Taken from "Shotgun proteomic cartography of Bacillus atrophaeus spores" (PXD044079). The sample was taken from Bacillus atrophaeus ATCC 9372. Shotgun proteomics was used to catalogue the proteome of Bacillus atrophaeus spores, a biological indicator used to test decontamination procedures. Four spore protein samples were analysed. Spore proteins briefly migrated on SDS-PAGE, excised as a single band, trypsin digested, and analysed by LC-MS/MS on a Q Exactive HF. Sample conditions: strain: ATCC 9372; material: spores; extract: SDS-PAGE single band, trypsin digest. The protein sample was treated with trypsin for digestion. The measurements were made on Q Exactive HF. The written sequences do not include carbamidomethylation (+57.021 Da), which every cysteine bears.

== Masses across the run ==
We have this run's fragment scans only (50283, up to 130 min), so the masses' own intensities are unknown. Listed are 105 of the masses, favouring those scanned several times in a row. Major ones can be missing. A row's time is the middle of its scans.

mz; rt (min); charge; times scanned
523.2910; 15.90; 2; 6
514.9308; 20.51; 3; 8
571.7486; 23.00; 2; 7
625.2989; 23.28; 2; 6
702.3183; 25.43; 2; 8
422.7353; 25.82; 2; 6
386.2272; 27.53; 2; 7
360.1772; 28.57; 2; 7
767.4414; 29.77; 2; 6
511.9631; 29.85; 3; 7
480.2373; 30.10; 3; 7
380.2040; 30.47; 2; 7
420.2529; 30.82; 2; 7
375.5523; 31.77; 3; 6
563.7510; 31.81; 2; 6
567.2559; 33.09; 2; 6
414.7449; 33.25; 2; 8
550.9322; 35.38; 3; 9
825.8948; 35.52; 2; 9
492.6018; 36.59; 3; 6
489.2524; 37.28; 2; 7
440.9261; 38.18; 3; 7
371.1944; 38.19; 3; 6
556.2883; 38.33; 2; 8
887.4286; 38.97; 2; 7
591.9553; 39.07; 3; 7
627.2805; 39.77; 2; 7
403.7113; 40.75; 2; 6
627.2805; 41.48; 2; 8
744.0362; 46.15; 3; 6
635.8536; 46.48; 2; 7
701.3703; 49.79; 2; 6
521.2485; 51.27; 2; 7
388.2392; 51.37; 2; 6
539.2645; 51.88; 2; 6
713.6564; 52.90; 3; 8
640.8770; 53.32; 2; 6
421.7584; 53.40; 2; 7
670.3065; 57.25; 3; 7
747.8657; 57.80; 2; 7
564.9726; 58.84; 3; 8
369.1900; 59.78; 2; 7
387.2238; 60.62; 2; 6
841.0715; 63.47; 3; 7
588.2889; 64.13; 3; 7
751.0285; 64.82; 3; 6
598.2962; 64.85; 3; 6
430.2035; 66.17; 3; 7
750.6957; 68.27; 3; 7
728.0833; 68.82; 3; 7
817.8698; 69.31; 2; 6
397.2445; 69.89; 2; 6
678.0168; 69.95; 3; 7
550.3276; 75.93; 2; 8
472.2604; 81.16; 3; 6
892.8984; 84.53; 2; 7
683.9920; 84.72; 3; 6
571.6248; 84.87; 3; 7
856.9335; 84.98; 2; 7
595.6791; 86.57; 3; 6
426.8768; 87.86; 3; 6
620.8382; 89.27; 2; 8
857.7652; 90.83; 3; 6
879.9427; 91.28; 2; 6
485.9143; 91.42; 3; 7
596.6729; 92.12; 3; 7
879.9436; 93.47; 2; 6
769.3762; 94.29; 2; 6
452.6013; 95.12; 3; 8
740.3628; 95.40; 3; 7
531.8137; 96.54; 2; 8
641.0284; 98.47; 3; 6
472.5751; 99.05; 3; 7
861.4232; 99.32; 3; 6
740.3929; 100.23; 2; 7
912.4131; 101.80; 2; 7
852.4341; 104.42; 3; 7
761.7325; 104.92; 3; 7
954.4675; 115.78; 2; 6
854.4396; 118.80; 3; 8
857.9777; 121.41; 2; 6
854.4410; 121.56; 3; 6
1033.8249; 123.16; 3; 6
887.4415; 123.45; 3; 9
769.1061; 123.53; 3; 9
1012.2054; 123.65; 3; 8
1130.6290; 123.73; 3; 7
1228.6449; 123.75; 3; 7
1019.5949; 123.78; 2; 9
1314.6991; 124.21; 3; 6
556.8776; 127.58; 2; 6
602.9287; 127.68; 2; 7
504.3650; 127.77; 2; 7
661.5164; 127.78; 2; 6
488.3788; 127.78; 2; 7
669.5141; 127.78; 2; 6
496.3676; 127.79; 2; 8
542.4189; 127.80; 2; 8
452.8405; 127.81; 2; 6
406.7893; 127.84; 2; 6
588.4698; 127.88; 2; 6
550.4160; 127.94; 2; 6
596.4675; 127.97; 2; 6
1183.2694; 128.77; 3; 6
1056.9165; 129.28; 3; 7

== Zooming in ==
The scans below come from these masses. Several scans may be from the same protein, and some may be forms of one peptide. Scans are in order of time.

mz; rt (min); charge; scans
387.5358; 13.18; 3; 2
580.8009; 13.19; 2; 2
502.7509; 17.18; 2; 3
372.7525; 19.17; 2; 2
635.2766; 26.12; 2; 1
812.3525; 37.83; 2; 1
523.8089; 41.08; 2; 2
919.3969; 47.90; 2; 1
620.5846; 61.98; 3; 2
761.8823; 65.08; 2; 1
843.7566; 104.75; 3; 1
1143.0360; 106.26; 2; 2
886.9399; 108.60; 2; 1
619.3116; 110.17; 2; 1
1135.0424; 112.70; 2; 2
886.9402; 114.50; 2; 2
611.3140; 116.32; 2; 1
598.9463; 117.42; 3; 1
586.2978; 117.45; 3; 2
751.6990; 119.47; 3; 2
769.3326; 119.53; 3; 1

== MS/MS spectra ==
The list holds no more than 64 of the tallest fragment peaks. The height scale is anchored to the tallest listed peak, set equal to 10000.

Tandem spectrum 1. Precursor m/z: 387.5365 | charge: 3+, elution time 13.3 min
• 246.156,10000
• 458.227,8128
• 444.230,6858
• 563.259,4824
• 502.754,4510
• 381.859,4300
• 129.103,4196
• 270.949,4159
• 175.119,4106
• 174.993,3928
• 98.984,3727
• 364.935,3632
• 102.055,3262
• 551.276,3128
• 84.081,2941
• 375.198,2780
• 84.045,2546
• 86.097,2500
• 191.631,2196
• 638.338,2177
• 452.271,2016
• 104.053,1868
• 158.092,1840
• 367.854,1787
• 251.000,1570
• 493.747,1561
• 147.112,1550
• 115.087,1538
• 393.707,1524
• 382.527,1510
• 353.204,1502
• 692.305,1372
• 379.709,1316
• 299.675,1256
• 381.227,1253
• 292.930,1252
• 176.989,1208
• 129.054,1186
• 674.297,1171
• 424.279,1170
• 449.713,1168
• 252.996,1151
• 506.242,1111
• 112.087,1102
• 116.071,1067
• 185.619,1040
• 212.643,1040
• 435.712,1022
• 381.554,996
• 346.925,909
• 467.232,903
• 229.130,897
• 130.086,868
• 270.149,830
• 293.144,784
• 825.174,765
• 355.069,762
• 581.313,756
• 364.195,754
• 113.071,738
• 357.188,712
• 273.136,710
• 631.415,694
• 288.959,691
Call: RGRVEGMEAR 99%
Interpreted peaks: 84.045: imm E-H2O | 102.055: imm E | 104.053: imm M | 112.087: imm R-NH3 | 158.092: y1-NH3 | 175.119: y1 | 185.619: b3^2 | 229.130: y2-NH3 | 246.156: y2 | 299.675: b5^2 | 353.204: b3-NH3 | 357.188: y3-H2O | 375.198: y3 | 381.859: precursor-NH3^3 | 393.707: b7^2 | 449.713: b8-NH3^2 | 452.271: b4-NH3 | 458.227: b8^2 | 493.747: b9^2 | 502.754: y9^2 | 506.242: y4 | 563.259: y5 | 581.313: b5-NH3 | 638.338: b6-NH3 | 674.297: y6-H2O | 692.305: y6

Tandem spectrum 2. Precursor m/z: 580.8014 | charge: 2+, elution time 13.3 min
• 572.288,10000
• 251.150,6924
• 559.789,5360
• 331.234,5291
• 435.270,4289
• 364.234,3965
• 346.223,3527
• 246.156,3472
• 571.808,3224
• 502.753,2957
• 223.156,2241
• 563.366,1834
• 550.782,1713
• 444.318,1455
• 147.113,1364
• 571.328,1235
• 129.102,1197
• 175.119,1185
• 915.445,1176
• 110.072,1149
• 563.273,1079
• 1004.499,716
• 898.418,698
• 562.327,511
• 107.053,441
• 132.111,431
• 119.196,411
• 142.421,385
Same neutral mass as scan 1, in a different charge state and at about the same time. Recurring here: scan 1's y1, y2 and y9^2.
Call: RGRVEGMEAR 90%
Interpreted peaks: 175.119: y1 | 246.156: y2 | 502.753: y9^2 | 572.288: precursor-NH3^2 | 898.418: b8-NH3 | 915.445: b8 | 1004.499: y9

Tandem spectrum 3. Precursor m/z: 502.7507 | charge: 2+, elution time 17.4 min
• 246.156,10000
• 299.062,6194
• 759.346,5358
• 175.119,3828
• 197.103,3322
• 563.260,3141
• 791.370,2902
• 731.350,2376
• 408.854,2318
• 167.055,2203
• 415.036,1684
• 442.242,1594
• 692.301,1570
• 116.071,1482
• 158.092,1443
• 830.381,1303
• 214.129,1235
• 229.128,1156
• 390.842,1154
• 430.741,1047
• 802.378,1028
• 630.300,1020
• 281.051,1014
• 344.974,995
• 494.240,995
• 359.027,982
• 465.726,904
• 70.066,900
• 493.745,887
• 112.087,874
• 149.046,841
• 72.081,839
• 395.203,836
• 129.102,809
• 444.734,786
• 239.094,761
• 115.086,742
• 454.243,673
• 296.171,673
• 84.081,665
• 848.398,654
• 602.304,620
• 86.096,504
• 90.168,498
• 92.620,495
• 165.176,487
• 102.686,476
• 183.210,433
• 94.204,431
Compared with scan 1, this peptide measures about 156.10 Da lighter. Recurring here: scan 1's y1, y2, y5 and y6.
Call: GRVEGMEAR 99%
Interpreted peaks: 72.081: imm V | 112.087: imm R-NH3 | 158.092: y1-NH3 | 175.119: y1 | 197.103: b2-NH3 | 214.129: b2 | 229.128: y2-NH3 | 246.156: y2 | 296.171: b3-NH3 | 442.242: b4 | 465.726: y8-NH3^2 | 493.745: precursor-H2O^2 | 494.240: precursor-NH3^2 | 563.260: y5 | 602.304: a6 | 630.300: b6 | 692.301: y6 | 731.350: a7 | 759.346: b7 | 791.370: y7 | 830.381: b8

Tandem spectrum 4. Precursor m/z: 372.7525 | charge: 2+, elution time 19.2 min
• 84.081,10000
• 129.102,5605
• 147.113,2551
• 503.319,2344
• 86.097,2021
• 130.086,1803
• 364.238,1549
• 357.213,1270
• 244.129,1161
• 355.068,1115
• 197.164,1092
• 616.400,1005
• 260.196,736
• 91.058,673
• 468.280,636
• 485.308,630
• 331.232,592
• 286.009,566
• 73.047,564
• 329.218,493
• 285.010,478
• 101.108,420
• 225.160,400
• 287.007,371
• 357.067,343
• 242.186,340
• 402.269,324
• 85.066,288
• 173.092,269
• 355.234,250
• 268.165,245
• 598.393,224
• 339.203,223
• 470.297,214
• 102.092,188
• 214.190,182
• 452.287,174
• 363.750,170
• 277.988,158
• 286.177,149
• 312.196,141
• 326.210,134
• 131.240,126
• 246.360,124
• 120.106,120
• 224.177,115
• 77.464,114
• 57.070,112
Call: KLTAAIK 99%
Interpreted peaks: 84.081: imm K-NH3 | 86.097: imm L/I | 101.108: a1 | 129.102: y1-H2O | 130.086: y1-NH3 | 147.113: y1 | 214.190: a2 | 224.177: b2-H2O | 225.160: b2-NH3 | 242.186: b2 | 244.129: internal TAA | 260.196: y2 | 268.165: internal LTA-H2O | 286.177: internal LTA | 326.210: b3-NH3 | 331.232: y3 | 357.213: internal LTAA | 363.750: precursor-H2O^2 | 364.238: precursor-NH3^2 | 402.269: y4 | 468.280: b5-NH3 | 485.308: b5 | 503.319: y5 | 598.393: b6 | 616.400: y6

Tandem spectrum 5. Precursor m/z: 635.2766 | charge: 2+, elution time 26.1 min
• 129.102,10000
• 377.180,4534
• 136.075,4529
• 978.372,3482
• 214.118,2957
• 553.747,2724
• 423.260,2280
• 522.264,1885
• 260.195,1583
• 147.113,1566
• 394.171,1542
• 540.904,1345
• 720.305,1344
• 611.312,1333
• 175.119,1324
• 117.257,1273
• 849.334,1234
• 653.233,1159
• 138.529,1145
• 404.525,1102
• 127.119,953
Call: YKEEYYSCK 99%
Interpreted peaks: 129.102: y1-H2O | 136.075: imm Y | 147.113: y1 | 394.171: y3 | 553.747: y8^2 | 720.305: y5 | 849.334: y6 | 978.372: y7

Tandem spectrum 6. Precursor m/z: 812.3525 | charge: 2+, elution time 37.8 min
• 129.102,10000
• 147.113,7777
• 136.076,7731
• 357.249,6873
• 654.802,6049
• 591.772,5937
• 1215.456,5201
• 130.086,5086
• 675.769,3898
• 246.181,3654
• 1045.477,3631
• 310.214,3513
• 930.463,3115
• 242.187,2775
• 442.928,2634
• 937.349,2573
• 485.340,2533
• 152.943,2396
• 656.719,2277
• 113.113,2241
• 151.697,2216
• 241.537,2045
Call: YYDHDKDYDYVK 99%
Interpreted peaks: 129.102: y1-H2O | 130.086: y1-NH3 | 136.076: imm Y | 147.113: y1 | 246.181: y2 | 591.772: y9^2 | 930.463: y7 | 1045.477: y8 | 1215.456: b9

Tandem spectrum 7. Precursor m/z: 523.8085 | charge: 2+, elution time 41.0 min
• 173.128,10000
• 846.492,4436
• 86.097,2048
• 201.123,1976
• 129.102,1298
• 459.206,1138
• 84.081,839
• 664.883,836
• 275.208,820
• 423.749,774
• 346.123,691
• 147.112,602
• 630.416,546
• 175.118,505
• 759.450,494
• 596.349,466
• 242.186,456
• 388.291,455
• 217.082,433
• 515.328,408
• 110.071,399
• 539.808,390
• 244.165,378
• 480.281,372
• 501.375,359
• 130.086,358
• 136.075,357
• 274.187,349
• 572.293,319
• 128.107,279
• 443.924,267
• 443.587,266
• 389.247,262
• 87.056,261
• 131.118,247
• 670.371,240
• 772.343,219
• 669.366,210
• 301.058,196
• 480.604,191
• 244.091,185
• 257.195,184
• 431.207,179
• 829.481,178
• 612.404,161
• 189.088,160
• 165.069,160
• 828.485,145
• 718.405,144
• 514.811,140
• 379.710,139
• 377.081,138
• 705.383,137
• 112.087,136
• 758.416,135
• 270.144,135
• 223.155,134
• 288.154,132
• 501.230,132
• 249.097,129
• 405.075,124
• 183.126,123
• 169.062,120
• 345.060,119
Call: SISEEIIKK 99%
Interpreted peaks: 84.081: imm K-NH3 | 86.097: imm L/I | 129.102: y1-H2O | 130.086: y1-NH3 | 147.112: y1 | 173.128: a2 | 189.088: internal SE-CO | 201.123: b2 | 217.082: internal SE | 242.186: internal IK | 257.195: y2-H2O | 270.144: b3-H2O | 275.208: y2 | 288.154: b3 | 346.123: internal SEE | 388.291: y3 | 423.749: y7^2 | 459.206: internal ISEE | 501.375: y4 | 612.404: y5-H2O | 630.416: y5 | 828.485: y7-H2O | 846.492: y7

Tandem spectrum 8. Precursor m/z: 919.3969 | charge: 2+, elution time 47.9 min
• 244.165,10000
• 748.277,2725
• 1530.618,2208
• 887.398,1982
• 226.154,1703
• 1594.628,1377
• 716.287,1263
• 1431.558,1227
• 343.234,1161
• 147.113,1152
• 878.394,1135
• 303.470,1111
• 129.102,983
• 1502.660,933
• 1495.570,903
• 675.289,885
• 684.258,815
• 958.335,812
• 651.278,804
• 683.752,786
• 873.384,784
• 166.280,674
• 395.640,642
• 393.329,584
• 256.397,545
Call: GTFTMHM(ox)DHYEEVPK 75%; GTFTM(ox)HMDHYEEVPK 15%
The site of the modification is ambiguous.
Interpreted peaks for the first candidate: 129.102: y1-H2O | 147.113: y1 | 226.154: y2-H2O | 244.165: y2 | 343.234: y3 | 675.289: b6 | 683.752: b11^2 | 684.258: b11^2 M+1 | 748.277: b12^2 | 887.398: precursor-CH4SO^2 | 1431.558: b12-CH4SO | 1495.570: b12 | 1594.628: b13

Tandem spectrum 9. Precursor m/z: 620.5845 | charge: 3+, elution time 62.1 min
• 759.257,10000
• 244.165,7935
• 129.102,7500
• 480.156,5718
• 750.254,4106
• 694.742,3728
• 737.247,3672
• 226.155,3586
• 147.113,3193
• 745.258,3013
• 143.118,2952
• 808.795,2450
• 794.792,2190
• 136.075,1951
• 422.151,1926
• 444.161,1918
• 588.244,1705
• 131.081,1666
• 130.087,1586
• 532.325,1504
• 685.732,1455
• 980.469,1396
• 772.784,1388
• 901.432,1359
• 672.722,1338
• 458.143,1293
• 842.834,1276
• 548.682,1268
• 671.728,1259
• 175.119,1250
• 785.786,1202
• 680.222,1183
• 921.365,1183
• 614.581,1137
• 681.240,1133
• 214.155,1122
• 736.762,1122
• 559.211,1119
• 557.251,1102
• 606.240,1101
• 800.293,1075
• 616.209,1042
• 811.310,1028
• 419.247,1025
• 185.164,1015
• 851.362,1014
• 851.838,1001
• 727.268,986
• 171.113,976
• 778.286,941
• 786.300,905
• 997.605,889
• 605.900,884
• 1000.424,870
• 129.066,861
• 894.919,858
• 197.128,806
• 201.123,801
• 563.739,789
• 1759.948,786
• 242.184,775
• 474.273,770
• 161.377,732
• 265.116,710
Call: GTFTMHMDHYEEVPK + a calcium ion in place of two protons (+37.947 Da) (site open) 90%
Interpreted peaks: 129.102: y1-H2O | 130.087: y1-NH3 | 131.081: a2 | 136.075: imm Y | 147.113: y1 | 197.128: internal VP | 226.155: y2-H2O | 244.165: y2 | 422.151: internal YEE | 480.156: b8^2 | 548.682: b9^2 | 559.211: internal HYEE | 614.581: precursor-H2O^3 | 685.732: b11-H2O^2 | 694.742: b11^2 | 727.268: y11^2 | 750.254: b12-H2O^2 | 759.257: b12^2 | 808.795: b13^2 | 842.834: y13-NH3^2 | 901.432: y7

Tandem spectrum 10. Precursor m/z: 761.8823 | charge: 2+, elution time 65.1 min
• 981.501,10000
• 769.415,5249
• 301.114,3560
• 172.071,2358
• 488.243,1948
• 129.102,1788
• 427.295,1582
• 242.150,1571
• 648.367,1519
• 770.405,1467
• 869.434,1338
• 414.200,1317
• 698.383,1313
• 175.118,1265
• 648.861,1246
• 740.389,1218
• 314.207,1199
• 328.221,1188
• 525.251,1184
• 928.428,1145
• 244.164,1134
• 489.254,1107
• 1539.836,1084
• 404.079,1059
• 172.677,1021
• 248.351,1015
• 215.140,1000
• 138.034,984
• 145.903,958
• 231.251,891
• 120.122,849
Call: NGELQPDAPLPSER 99%
Interpreted peaks: 172.071: b2 | 175.118: y1 | 242.150: internal LQ | 301.114: b3 | 414.200: b4 | 488.243: y4 | 698.383: y6 | 769.415: y7 | 981.501: y9

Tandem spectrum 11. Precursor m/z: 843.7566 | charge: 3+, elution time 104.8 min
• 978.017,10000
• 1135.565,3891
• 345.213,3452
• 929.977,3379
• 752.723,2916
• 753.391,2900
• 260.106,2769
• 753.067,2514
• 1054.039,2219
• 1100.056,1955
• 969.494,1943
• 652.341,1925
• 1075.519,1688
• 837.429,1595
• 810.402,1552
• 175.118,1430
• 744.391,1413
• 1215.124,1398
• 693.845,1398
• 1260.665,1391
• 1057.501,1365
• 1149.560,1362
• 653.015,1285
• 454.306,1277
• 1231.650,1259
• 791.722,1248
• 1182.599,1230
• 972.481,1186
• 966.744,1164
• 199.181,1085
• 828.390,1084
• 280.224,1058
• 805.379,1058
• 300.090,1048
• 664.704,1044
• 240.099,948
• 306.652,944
Call: VCYFTSNGITHIDYKDVDLLR 90%
Interpreted peaks: 175.118: y1 | 260.106: b2 | 744.391: y12^2 | 929.977: y16^2 | 1054.039: y18^2 | 1135.565: y19^2 | 1231.650: y10-H2O

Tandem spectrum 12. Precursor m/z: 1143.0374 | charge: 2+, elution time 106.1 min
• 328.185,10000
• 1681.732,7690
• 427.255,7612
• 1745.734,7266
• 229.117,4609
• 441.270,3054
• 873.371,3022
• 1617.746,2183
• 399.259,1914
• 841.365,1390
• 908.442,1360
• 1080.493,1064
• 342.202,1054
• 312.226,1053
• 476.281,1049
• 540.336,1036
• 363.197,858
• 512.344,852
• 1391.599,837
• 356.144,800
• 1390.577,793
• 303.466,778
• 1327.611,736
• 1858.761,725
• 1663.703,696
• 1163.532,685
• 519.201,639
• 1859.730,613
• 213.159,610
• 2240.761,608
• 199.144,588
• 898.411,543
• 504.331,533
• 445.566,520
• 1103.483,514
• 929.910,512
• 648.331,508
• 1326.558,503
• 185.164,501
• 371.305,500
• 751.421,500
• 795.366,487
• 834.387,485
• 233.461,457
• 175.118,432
Call: VEVVIPEEYM(ox)GDIM(ox)GDITSR 99%
Interpreted peaks: 175.118: y1 | 185.164: internal VI-CO | 199.144: internal VV | 213.159: internal VI | 229.117: b2 | 312.226: internal VVI | 328.185: b3 | 356.144: internal PEE | 363.197: y3 | 399.259: a4 | 427.255: b4 | 441.270: internal EVVI | 476.281: y4 | 512.344: a5 | 540.336: b5 | 648.331: y6 | 795.366: y7 | 841.365: y15-CH4SO^2 | 873.371: y15^2 | 908.442: y8 | 929.910: y16^2 | 1080.493: y10 | 1163.532: y11-CH4SO | 1390.577: y12 | 1681.732: y15-CH4SO | 1745.734: y15

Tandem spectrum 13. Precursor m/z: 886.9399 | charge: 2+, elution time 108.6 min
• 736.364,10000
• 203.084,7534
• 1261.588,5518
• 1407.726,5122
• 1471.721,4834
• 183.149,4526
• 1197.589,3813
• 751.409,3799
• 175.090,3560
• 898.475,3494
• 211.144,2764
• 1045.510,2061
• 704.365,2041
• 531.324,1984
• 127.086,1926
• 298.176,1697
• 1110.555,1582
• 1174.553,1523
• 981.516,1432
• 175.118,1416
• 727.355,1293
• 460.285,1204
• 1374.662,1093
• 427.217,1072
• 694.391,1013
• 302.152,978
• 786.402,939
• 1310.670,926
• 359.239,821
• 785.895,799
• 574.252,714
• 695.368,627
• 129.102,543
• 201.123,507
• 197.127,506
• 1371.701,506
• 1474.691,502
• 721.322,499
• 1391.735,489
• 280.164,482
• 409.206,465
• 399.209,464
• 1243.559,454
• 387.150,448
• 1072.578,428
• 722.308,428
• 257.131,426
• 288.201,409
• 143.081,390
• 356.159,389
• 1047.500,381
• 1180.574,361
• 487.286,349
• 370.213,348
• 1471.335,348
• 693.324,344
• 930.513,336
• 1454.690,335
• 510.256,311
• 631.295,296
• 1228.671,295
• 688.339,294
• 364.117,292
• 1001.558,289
Call: AMVPLSEM(ox)FGYATALR 99%
Interpreted peaks: 175.090: a2 | 175.118: y1 | 183.149: internal PL-CO | 197.127: internal VP | 201.123: internal LS | 203.084: b2 | 211.144: internal PL | 280.164: internal PLS-H2O | 288.201: y2 | 298.176: internal PLS | 302.152: b3 | 359.239: y3 | 364.117: internal SEM(ox) | 399.209: b4 | 427.217: internal PLSE | 460.285: y4 | 531.324: y5 | 574.252: internal PLSEM(ox) | 631.295: y11^2 | 694.391: y6 | 704.365: y13-CH4SO^2 | 721.322: internal PLSEM(ox)F | 727.355: y13-H2O^2 | 736.364: y13^2 | 751.409: y7 | 785.895: y14^2 | 786.402: y14^2 M+1 | 898.475: y8 | 981.516: y9-CH4SO | 1045.510: y9 | 1110.555: y10-CH4SO | 1174.553: y10 | 1197.589: y11-CH4SO | 1261.588: y11 | 1310.670: y12-CH4SO | 1374.662: y12 | 1407.726: y13-CH4SO | 1454.690: y13-NH3 | 1471.721: y13

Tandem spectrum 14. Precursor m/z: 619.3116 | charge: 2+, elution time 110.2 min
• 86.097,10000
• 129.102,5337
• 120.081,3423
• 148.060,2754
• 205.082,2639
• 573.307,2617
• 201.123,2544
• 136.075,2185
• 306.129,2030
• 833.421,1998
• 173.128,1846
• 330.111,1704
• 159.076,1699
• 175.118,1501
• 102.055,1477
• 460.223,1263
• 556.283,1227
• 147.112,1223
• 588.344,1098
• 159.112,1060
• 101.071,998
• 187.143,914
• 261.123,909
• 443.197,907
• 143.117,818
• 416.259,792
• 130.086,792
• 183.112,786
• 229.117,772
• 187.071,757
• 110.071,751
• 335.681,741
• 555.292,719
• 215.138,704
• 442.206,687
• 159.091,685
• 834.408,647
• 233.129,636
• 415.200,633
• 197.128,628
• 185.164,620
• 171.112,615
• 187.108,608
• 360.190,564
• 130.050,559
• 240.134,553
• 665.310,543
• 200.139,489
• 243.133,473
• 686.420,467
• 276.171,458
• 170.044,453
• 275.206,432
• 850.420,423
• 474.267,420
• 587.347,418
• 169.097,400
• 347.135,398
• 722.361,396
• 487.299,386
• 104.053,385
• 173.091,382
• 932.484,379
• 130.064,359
Call: QM(ox)ALLPYVTGE 99%
Interpreted peaks: 86.097: imm L/I | 101.071: a1 | 102.055: imm E | 104.053: imm M | 130.050: y1-H2O | 136.075: imm Y | 148.060: y1 | 159.076: internal TG | 173.128: internal VT-CO | 183.112: internal VT-H2O | 187.071: y2-H2O | 201.123: internal VT | 205.082: y2 | 233.129: internal PY-CO | 261.123: internal PY | 306.129: y3 | 330.111: b3-NH3 | 347.135: b3 | 360.190: internal PYV | 442.206: b4-H2O | 443.197: b4-NH3 | 460.223: b4 | 555.292: b5-H2O | 556.283: b5-NH3 | 573.307: b5 | 665.310: y6 | 833.421: b7 | 932.484: b8

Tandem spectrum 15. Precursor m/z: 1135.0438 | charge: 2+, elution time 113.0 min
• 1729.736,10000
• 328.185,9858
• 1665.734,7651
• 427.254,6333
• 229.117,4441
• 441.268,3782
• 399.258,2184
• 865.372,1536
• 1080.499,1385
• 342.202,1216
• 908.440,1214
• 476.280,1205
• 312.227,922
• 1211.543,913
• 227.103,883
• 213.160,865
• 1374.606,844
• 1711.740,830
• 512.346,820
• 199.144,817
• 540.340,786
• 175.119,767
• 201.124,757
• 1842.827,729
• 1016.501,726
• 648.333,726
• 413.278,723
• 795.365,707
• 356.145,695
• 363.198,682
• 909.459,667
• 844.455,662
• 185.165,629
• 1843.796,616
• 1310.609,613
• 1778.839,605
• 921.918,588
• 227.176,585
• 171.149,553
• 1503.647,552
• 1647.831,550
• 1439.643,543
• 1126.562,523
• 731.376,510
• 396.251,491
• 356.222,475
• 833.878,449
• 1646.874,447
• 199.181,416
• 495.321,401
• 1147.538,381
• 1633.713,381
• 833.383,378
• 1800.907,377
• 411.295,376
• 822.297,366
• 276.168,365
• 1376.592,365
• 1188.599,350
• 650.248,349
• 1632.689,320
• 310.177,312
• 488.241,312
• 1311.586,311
Relative to scan 12, this peptide measures about 15.99 Da lighter. Recurring here: scan 12's b5, y1, y3, y4, y6, y7, y8 and y10. Shifted by that mass, divided by the ion's charge: that scan's y12 to 1374.606, y15 to 1729.736, y15^2 to 865.372, y16^2 to 921.918.
Call: VEVVIPEEYMGDIM(ox)GDITSR 99%
Interpreted peaks: 171.149: internal VV-CO | 175.119: y1 | 185.165: internal VI-CO | 199.144: internal VV | 201.124: a2 | 213.160: internal VI | 227.103: internal PE | 229.117: b2 | 310.177: b3-H2O | 312.227: internal VVI | 328.185: b3 | 356.145: internal PEE | 363.198: y3 | 399.258: a4 | 427.254: b4 | 441.268: internal EVVI | 476.280: y4 | 512.346: a5 | 540.340: b5 | 648.333: y6 | 650.248: internal PEEYM | 795.365: y7 | 844.455: y8-CH4SO | 865.372: y15^2 | 908.440: y8 | 921.918: y16^2 | 1016.501: y10-CH4SO | 1080.499: y10 | 1147.538: y11-CH4SO | 1211.543: y11 | 1310.609: y12-CH4SO | 1374.606: y12 | 1439.643: y13-CH4SO | 1503.647: y13 | 1632.689: y14 | 1665.734: y15-CH4SO | 1711.740: y15-H2O | 1729.736: y15 | 1842.827: y16

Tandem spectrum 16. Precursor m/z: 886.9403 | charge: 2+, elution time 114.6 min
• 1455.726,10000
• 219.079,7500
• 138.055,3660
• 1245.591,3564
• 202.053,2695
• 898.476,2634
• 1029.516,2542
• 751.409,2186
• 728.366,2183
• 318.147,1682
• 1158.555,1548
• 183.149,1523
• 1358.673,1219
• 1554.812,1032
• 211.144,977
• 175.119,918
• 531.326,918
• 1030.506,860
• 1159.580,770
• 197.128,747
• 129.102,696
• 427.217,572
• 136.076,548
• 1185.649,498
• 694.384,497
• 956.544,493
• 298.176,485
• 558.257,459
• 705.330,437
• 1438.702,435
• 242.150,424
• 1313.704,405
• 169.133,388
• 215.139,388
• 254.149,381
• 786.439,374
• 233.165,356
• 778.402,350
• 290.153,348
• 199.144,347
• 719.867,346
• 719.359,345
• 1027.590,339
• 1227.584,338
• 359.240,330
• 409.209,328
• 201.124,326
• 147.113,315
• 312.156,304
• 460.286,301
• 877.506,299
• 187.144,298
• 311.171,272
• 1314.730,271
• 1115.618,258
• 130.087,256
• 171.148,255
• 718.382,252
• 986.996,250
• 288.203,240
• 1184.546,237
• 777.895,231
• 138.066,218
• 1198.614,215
The same precursor as scan 13, but 6 min later. A modification may sit on another residue here, which would move the fragments between the two sites. The peaks in common include that scan's y1, y2, y3, y4, y5, y6, y7 and y8.
Call: AM(ox)VPLSEMFGYATALR 99%
Interpreted peaks: 136.076: imm Y | 169.133: internal VP-CO | 175.119: y1 | 183.149: internal PL-CO | 197.128: internal VP | 201.124: internal LS | 211.144: internal PL | 219.079: b2 | 254.149: b3-CH4SO | 288.203: y2 | 290.153: a3 | 298.176: internal PLS | 318.147: b3 | 359.240: y3 | 427.217: internal PLSE | 460.286: y4 | 531.326: y5 | 558.257: internal PLSEM | 694.384: y6 | 705.330: internal PLSEMF | 719.359: y13-H2O^2 | 719.867: y13-H2O^2 M+1 | 728.366: y13^2 | 751.409: y7 | 777.895: y14^2 | 778.402: y14^2 M+1 | 898.476: y8 | 1029.516: y9 | 1158.555: y10 | 1227.584: y11-H2O | 1245.591: y11 | 1358.673: y12 | 1438.702: y13-NH3 | 1455.726: y13

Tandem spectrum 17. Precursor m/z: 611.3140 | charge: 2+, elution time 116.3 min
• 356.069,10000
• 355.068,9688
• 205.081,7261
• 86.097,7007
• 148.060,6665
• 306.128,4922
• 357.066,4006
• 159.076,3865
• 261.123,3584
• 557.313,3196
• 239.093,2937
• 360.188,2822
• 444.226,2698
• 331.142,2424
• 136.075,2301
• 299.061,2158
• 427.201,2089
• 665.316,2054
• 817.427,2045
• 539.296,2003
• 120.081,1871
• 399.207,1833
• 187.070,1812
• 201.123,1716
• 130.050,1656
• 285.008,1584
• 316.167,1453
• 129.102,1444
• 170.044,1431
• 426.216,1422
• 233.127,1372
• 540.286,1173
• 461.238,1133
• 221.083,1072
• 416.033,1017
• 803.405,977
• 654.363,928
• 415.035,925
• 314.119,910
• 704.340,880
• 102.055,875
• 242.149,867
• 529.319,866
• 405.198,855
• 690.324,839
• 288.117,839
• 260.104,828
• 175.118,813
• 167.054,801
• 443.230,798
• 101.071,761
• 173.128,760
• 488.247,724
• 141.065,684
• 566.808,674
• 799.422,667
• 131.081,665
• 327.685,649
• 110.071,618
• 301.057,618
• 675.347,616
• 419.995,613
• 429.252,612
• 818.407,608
Relative to scan 14, this peptide measures about 16.00 Da lighter. Recurring here: scan 14's y1, y2, y3 and y6. Moved by the same mass: scan 14's b3 to 331.142, b4 to 444.226, b5 to 557.313, b7 to 817.427.
Call: QMALLPYVTGE 99%
Interpreted peaks: 86.097: imm L/I | 101.071: a1 | 102.055: imm E | 130.050: y1-H2O | 131.081: internal TG-CO | 136.075: imm Y | 141.065: internal TG-H2O | 148.060: y1 | 159.076: internal TG | 173.128: internal VT-CO | 187.070: y2-H2O | 201.123: internal VT | 205.081: y2 | 233.127: internal PY-CO | 260.104: b2 | 261.123: internal PY | 288.117: y3-H2O | 306.128: y3 | 314.119: b3-NH3 | 316.167: internal MAL | 331.142: b3 | 360.188: internal PYV | 405.198: y4 | 426.216: b4-H2O | 427.201: b4-NH3 | 429.252: internal MALL | 444.226: b4 | 461.238: internal PYVT | 539.296: b5-H2O | 540.286: b5-NH3 | 557.313: b5 | 654.363: b6 | 665.316: y6 | 799.422: b7-H2O | 817.427: b7

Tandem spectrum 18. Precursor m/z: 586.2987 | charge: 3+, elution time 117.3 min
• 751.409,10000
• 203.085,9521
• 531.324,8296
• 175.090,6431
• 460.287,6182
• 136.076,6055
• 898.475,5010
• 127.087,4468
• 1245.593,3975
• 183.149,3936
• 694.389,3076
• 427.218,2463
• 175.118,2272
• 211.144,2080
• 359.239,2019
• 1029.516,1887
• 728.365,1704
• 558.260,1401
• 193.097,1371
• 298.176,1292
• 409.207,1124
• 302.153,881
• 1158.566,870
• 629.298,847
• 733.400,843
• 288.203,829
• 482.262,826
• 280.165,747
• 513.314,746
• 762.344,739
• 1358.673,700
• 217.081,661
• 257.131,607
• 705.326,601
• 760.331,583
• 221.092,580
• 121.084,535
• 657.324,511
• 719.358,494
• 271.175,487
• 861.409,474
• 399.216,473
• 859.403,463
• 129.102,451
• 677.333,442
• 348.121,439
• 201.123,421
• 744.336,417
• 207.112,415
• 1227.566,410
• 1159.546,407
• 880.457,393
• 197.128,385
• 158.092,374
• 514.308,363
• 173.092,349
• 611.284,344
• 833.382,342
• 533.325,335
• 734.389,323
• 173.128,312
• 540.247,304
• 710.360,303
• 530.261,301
Relative to scan 13, this peptide measures about 15.99 Da lighter. Shared peaks include that scan's y1, y2, y3, y4, y5, y6, y7 and y8. Shifted by that mass: that scan's y9 to 1029.516, y10 to 1158.566, y11 to 1245.593, y12 to 1358.673.
Call: AMVPLSEMFGYATALR 99%
Interpreted peaks: 136.076: imm Y | 158.092: y1-NH3 | 173.092: internal AT | 173.128: internal LS-CO | 175.090: a2 | 175.118: y1 | 183.149: internal PL-CO | 193.097: internal GY-CO | 197.128: internal VP | 201.123: internal LS | 203.085: b2 | 211.144: internal PL | 217.081: internal SE | 221.092: internal GY | 271.175: y2-NH3 | 280.165: internal PLS-H2O | 288.203: y2 | 298.176: internal PLS | 302.153: b3 | 348.121: internal SEM | 359.239: y3 | 427.218: internal PLSE | 460.287: y4 | 513.314: y5-H2O | 531.324: y5 | 558.260: internal PLSEM | 694.389: y6 | 705.326: internal PLSEMF | 710.360: b7-H2O | 719.358: y13-H2O^2 | 728.365: b7 | 733.400: y7-H2O | 734.389: y7-NH3 | 751.409: y7 | 859.403: b8 | 898.475: y8 | 1029.516: y9 | 1158.566: y10 | 1245.593: y11 | 1358.673: y12

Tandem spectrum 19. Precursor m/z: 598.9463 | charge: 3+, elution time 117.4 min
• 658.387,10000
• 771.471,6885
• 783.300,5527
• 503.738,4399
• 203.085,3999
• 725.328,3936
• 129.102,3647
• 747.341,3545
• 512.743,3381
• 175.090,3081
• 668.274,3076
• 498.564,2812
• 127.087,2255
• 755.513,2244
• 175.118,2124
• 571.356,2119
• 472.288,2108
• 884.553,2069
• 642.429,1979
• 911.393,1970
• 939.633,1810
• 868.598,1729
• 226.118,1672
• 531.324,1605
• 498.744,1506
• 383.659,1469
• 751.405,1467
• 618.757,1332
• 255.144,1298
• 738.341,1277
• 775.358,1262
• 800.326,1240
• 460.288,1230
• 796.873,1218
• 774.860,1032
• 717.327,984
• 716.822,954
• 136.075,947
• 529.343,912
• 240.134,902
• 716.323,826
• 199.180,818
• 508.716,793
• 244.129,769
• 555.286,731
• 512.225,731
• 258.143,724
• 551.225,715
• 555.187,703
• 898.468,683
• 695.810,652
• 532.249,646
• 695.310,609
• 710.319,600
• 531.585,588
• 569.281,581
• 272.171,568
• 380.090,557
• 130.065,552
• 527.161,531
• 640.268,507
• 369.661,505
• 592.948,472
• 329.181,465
Call: AMVPLSEMFGYATALR + a calcium ion in place of two protons (+37.947 Da) (site open) 40%; something unlisted 60%
Interpreted peaks: 136.075: imm Y | 175.090: a2 | 175.118: y1 | 203.085: b2 | 460.288: y4 | 498.564: y13^3 | 531.324: y5 | 531.585: y14^3 | 592.948: precursor-H2O^3 | 738.341: y13-H2O^2 | 747.341: y13^2 | 751.405: y7 | 796.873: y14^2 | 898.468: y8

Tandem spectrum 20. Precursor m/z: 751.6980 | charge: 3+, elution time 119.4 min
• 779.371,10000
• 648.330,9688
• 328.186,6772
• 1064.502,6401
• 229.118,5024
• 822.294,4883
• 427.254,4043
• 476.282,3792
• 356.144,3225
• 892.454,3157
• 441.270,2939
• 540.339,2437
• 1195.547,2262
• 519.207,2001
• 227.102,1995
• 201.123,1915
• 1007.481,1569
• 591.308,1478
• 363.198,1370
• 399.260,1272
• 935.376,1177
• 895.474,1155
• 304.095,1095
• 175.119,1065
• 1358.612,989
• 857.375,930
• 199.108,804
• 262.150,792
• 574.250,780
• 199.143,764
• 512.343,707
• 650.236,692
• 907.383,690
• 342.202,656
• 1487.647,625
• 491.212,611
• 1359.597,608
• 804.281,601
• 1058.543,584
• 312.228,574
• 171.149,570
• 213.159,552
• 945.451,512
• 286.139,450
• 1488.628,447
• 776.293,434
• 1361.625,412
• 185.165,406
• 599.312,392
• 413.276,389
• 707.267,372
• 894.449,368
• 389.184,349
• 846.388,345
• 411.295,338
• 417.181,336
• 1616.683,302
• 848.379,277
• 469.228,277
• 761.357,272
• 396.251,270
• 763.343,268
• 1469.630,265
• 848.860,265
Relative to scan 15, the neutral mass is about 16.00 Da lighter. Recurring here: scan 15's b2, b3, b4, b5, y1, y3, y4 and y6. Moved by the same mass: scan 15's y7 to 779.371, y8 to 892.454, y10 to 1064.502, y11 to 1195.547, y12 to 1358.612.
Call: VEVVIPEEYMGDIMGDITSR 99%
Interpreted peaks: 171.149: internal VV-CO | 175.119: y1 | 185.165: internal VI-CO | 199.108: internal PE-CO | 199.143: internal VV | 201.123: a2 | 213.159: internal VI | 227.102: internal PE | 229.118: b2 | 262.150: y2 | 286.139: internal GDI | 304.095: internal MGD | 312.228: internal VVI | 328.186: b3 | 356.144: internal PEE | 363.198: y3 | 399.260: a4 | 417.181: internal MGDI | 427.254: b4 | 441.270: internal EVVI | 469.228: internal IPEE | 476.282: y4 | 512.343: a5 | 519.207: internal PEEY | 540.339: b5 | 591.308: y5 | 648.330: y6 | 707.267: internal PEEYMG | 761.357: y7-H2O | 779.371: y7 | 848.860: y15-NH3^2 | 857.375: y15^2 | 892.454: y8 | 895.474: b8 | 1007.481: y9 | 1058.543: b9 | 1064.502: y10 | 1195.547: y11 | 1358.612: y12 | 1361.625: b12 | 1469.630: y13-H2O | 1487.647: y13 | 1616.683: y14

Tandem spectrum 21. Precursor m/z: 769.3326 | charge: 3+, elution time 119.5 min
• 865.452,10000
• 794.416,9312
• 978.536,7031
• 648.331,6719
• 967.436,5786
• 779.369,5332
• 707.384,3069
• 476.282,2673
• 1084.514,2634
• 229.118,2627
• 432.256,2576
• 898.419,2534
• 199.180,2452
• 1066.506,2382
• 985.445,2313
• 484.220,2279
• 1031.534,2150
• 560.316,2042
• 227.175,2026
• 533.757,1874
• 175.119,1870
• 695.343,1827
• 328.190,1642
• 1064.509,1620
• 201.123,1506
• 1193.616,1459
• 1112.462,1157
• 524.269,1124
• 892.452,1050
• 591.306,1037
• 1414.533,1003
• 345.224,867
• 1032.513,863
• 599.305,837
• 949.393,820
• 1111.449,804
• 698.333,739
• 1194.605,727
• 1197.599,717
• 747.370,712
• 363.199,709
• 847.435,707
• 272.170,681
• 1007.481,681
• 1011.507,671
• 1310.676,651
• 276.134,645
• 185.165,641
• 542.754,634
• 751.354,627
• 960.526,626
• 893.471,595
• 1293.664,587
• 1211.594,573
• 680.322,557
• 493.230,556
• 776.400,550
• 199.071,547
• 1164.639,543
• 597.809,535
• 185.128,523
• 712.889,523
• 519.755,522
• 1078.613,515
Compared with scan 20, this peptide measures about 52.90 Da heavier. Shared peaks include that scan's y3, y4, y5, y6, y7, y8, y9 and y10. Moved by the same mass: that scan's b9 to 1111.449, b12 to 1414.533.
Call: VEVVIPEEYMGDIMGDITSR + an iron(III) ion in place of three protons (+52.911 Da) (site open) 90%
Interpreted peaks: 175.119: y1 | 201.123: a2 | 229.118: b2 | 328.190: b3 | 363.199: y3 | 476.282: y4 | 591.306: y5 | 648.331: y6 | 779.369: y7 | 892.452: y8 | 1007.481: y9 | 1064.509: y10 | 1111.449: b9 | 1414.533: b12

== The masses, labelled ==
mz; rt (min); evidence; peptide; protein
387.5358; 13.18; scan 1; RGRVEGMEAR; fusA
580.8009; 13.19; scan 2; RGRVEGMEAR; fusA
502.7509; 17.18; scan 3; GRVEGMEAR; fusA
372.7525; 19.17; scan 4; KLTAAIK; rpsR
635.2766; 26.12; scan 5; YKEEYYSCK; Spore coat protein C (A0ABM5LTD6)
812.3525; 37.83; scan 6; YYDHDKDYDYVK; Spore coat protein C (A0ABM5LTD6)
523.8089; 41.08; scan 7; SISEEIIKK; fusA
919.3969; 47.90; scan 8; GTFTMHM(ox)DHYEEVPK (site uncertain); fusA
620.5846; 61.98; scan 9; GTFTMHMDHYEEVPK plus a calcium ion in place of two protons (+37.947 Da), site not determined; fusA
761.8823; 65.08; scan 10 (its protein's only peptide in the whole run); NGELQPDAPLPSER; Transcriptional regulator (GntR family) protein (A0ABM5M1K2) (rests on one peptide)
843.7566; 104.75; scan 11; VCYFTSNGITHIDYKDVDLLR; rpsR
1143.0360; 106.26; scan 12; VEVVIPEEYM(ox)GDIM(ox)GDITSR; fusA
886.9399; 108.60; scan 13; AMVPLSEM(ox)FGYATALR; fusA
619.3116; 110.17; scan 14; QM(ox)ALLPYVTGE; rpsR
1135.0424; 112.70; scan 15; VEVVIPEEYMGDIM(ox)GDITSR; fusA
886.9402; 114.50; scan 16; AM(ox)VPLSEMFGYATALR; fusA
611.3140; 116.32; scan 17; QMALLPYVTGE; rpsR
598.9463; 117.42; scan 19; AMVPLSEMFGYATALR plus a calcium ion in place of two protons (+37.947 Da), site not determined (only a guess); fusA, if the peptide is right
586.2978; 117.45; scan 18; AMVPLSEMFGYATALR; fusA
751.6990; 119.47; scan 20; VEVVIPEEYMGDIMGDITSR; fusA
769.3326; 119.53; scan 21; VEVVIPEEYMGDIMGDITSR plus an iron(III) ion in place of three protons (+52.911 Da), site not determined; fusA

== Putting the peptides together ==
- Scans 1, 2, 3, 7, 8, 9, 12, 13, 15, 16, 18, 20 and 21: 6 peptides of Elongation factor G (fusA, A0ABN3ZF15). These scans cover residues 606-635, 643-658 and 665-688 of its 692 residues. Scan 19 may belong here too.
- Scans 4, 11, 14 and 17: 3 peptides of Small ribosomal subunit protein bS18 (rpsR, A0ABM5M3E8). These scans cover residues 15-35, 59-65 and 69-79 of its 79 residues.
- Scans 5 and 6: 2 peptides of Spore coat protein C (BATR1942_00610, A0ABM5LTD6). These scans cover residues 7-15 and 40-51 of its 60 residues.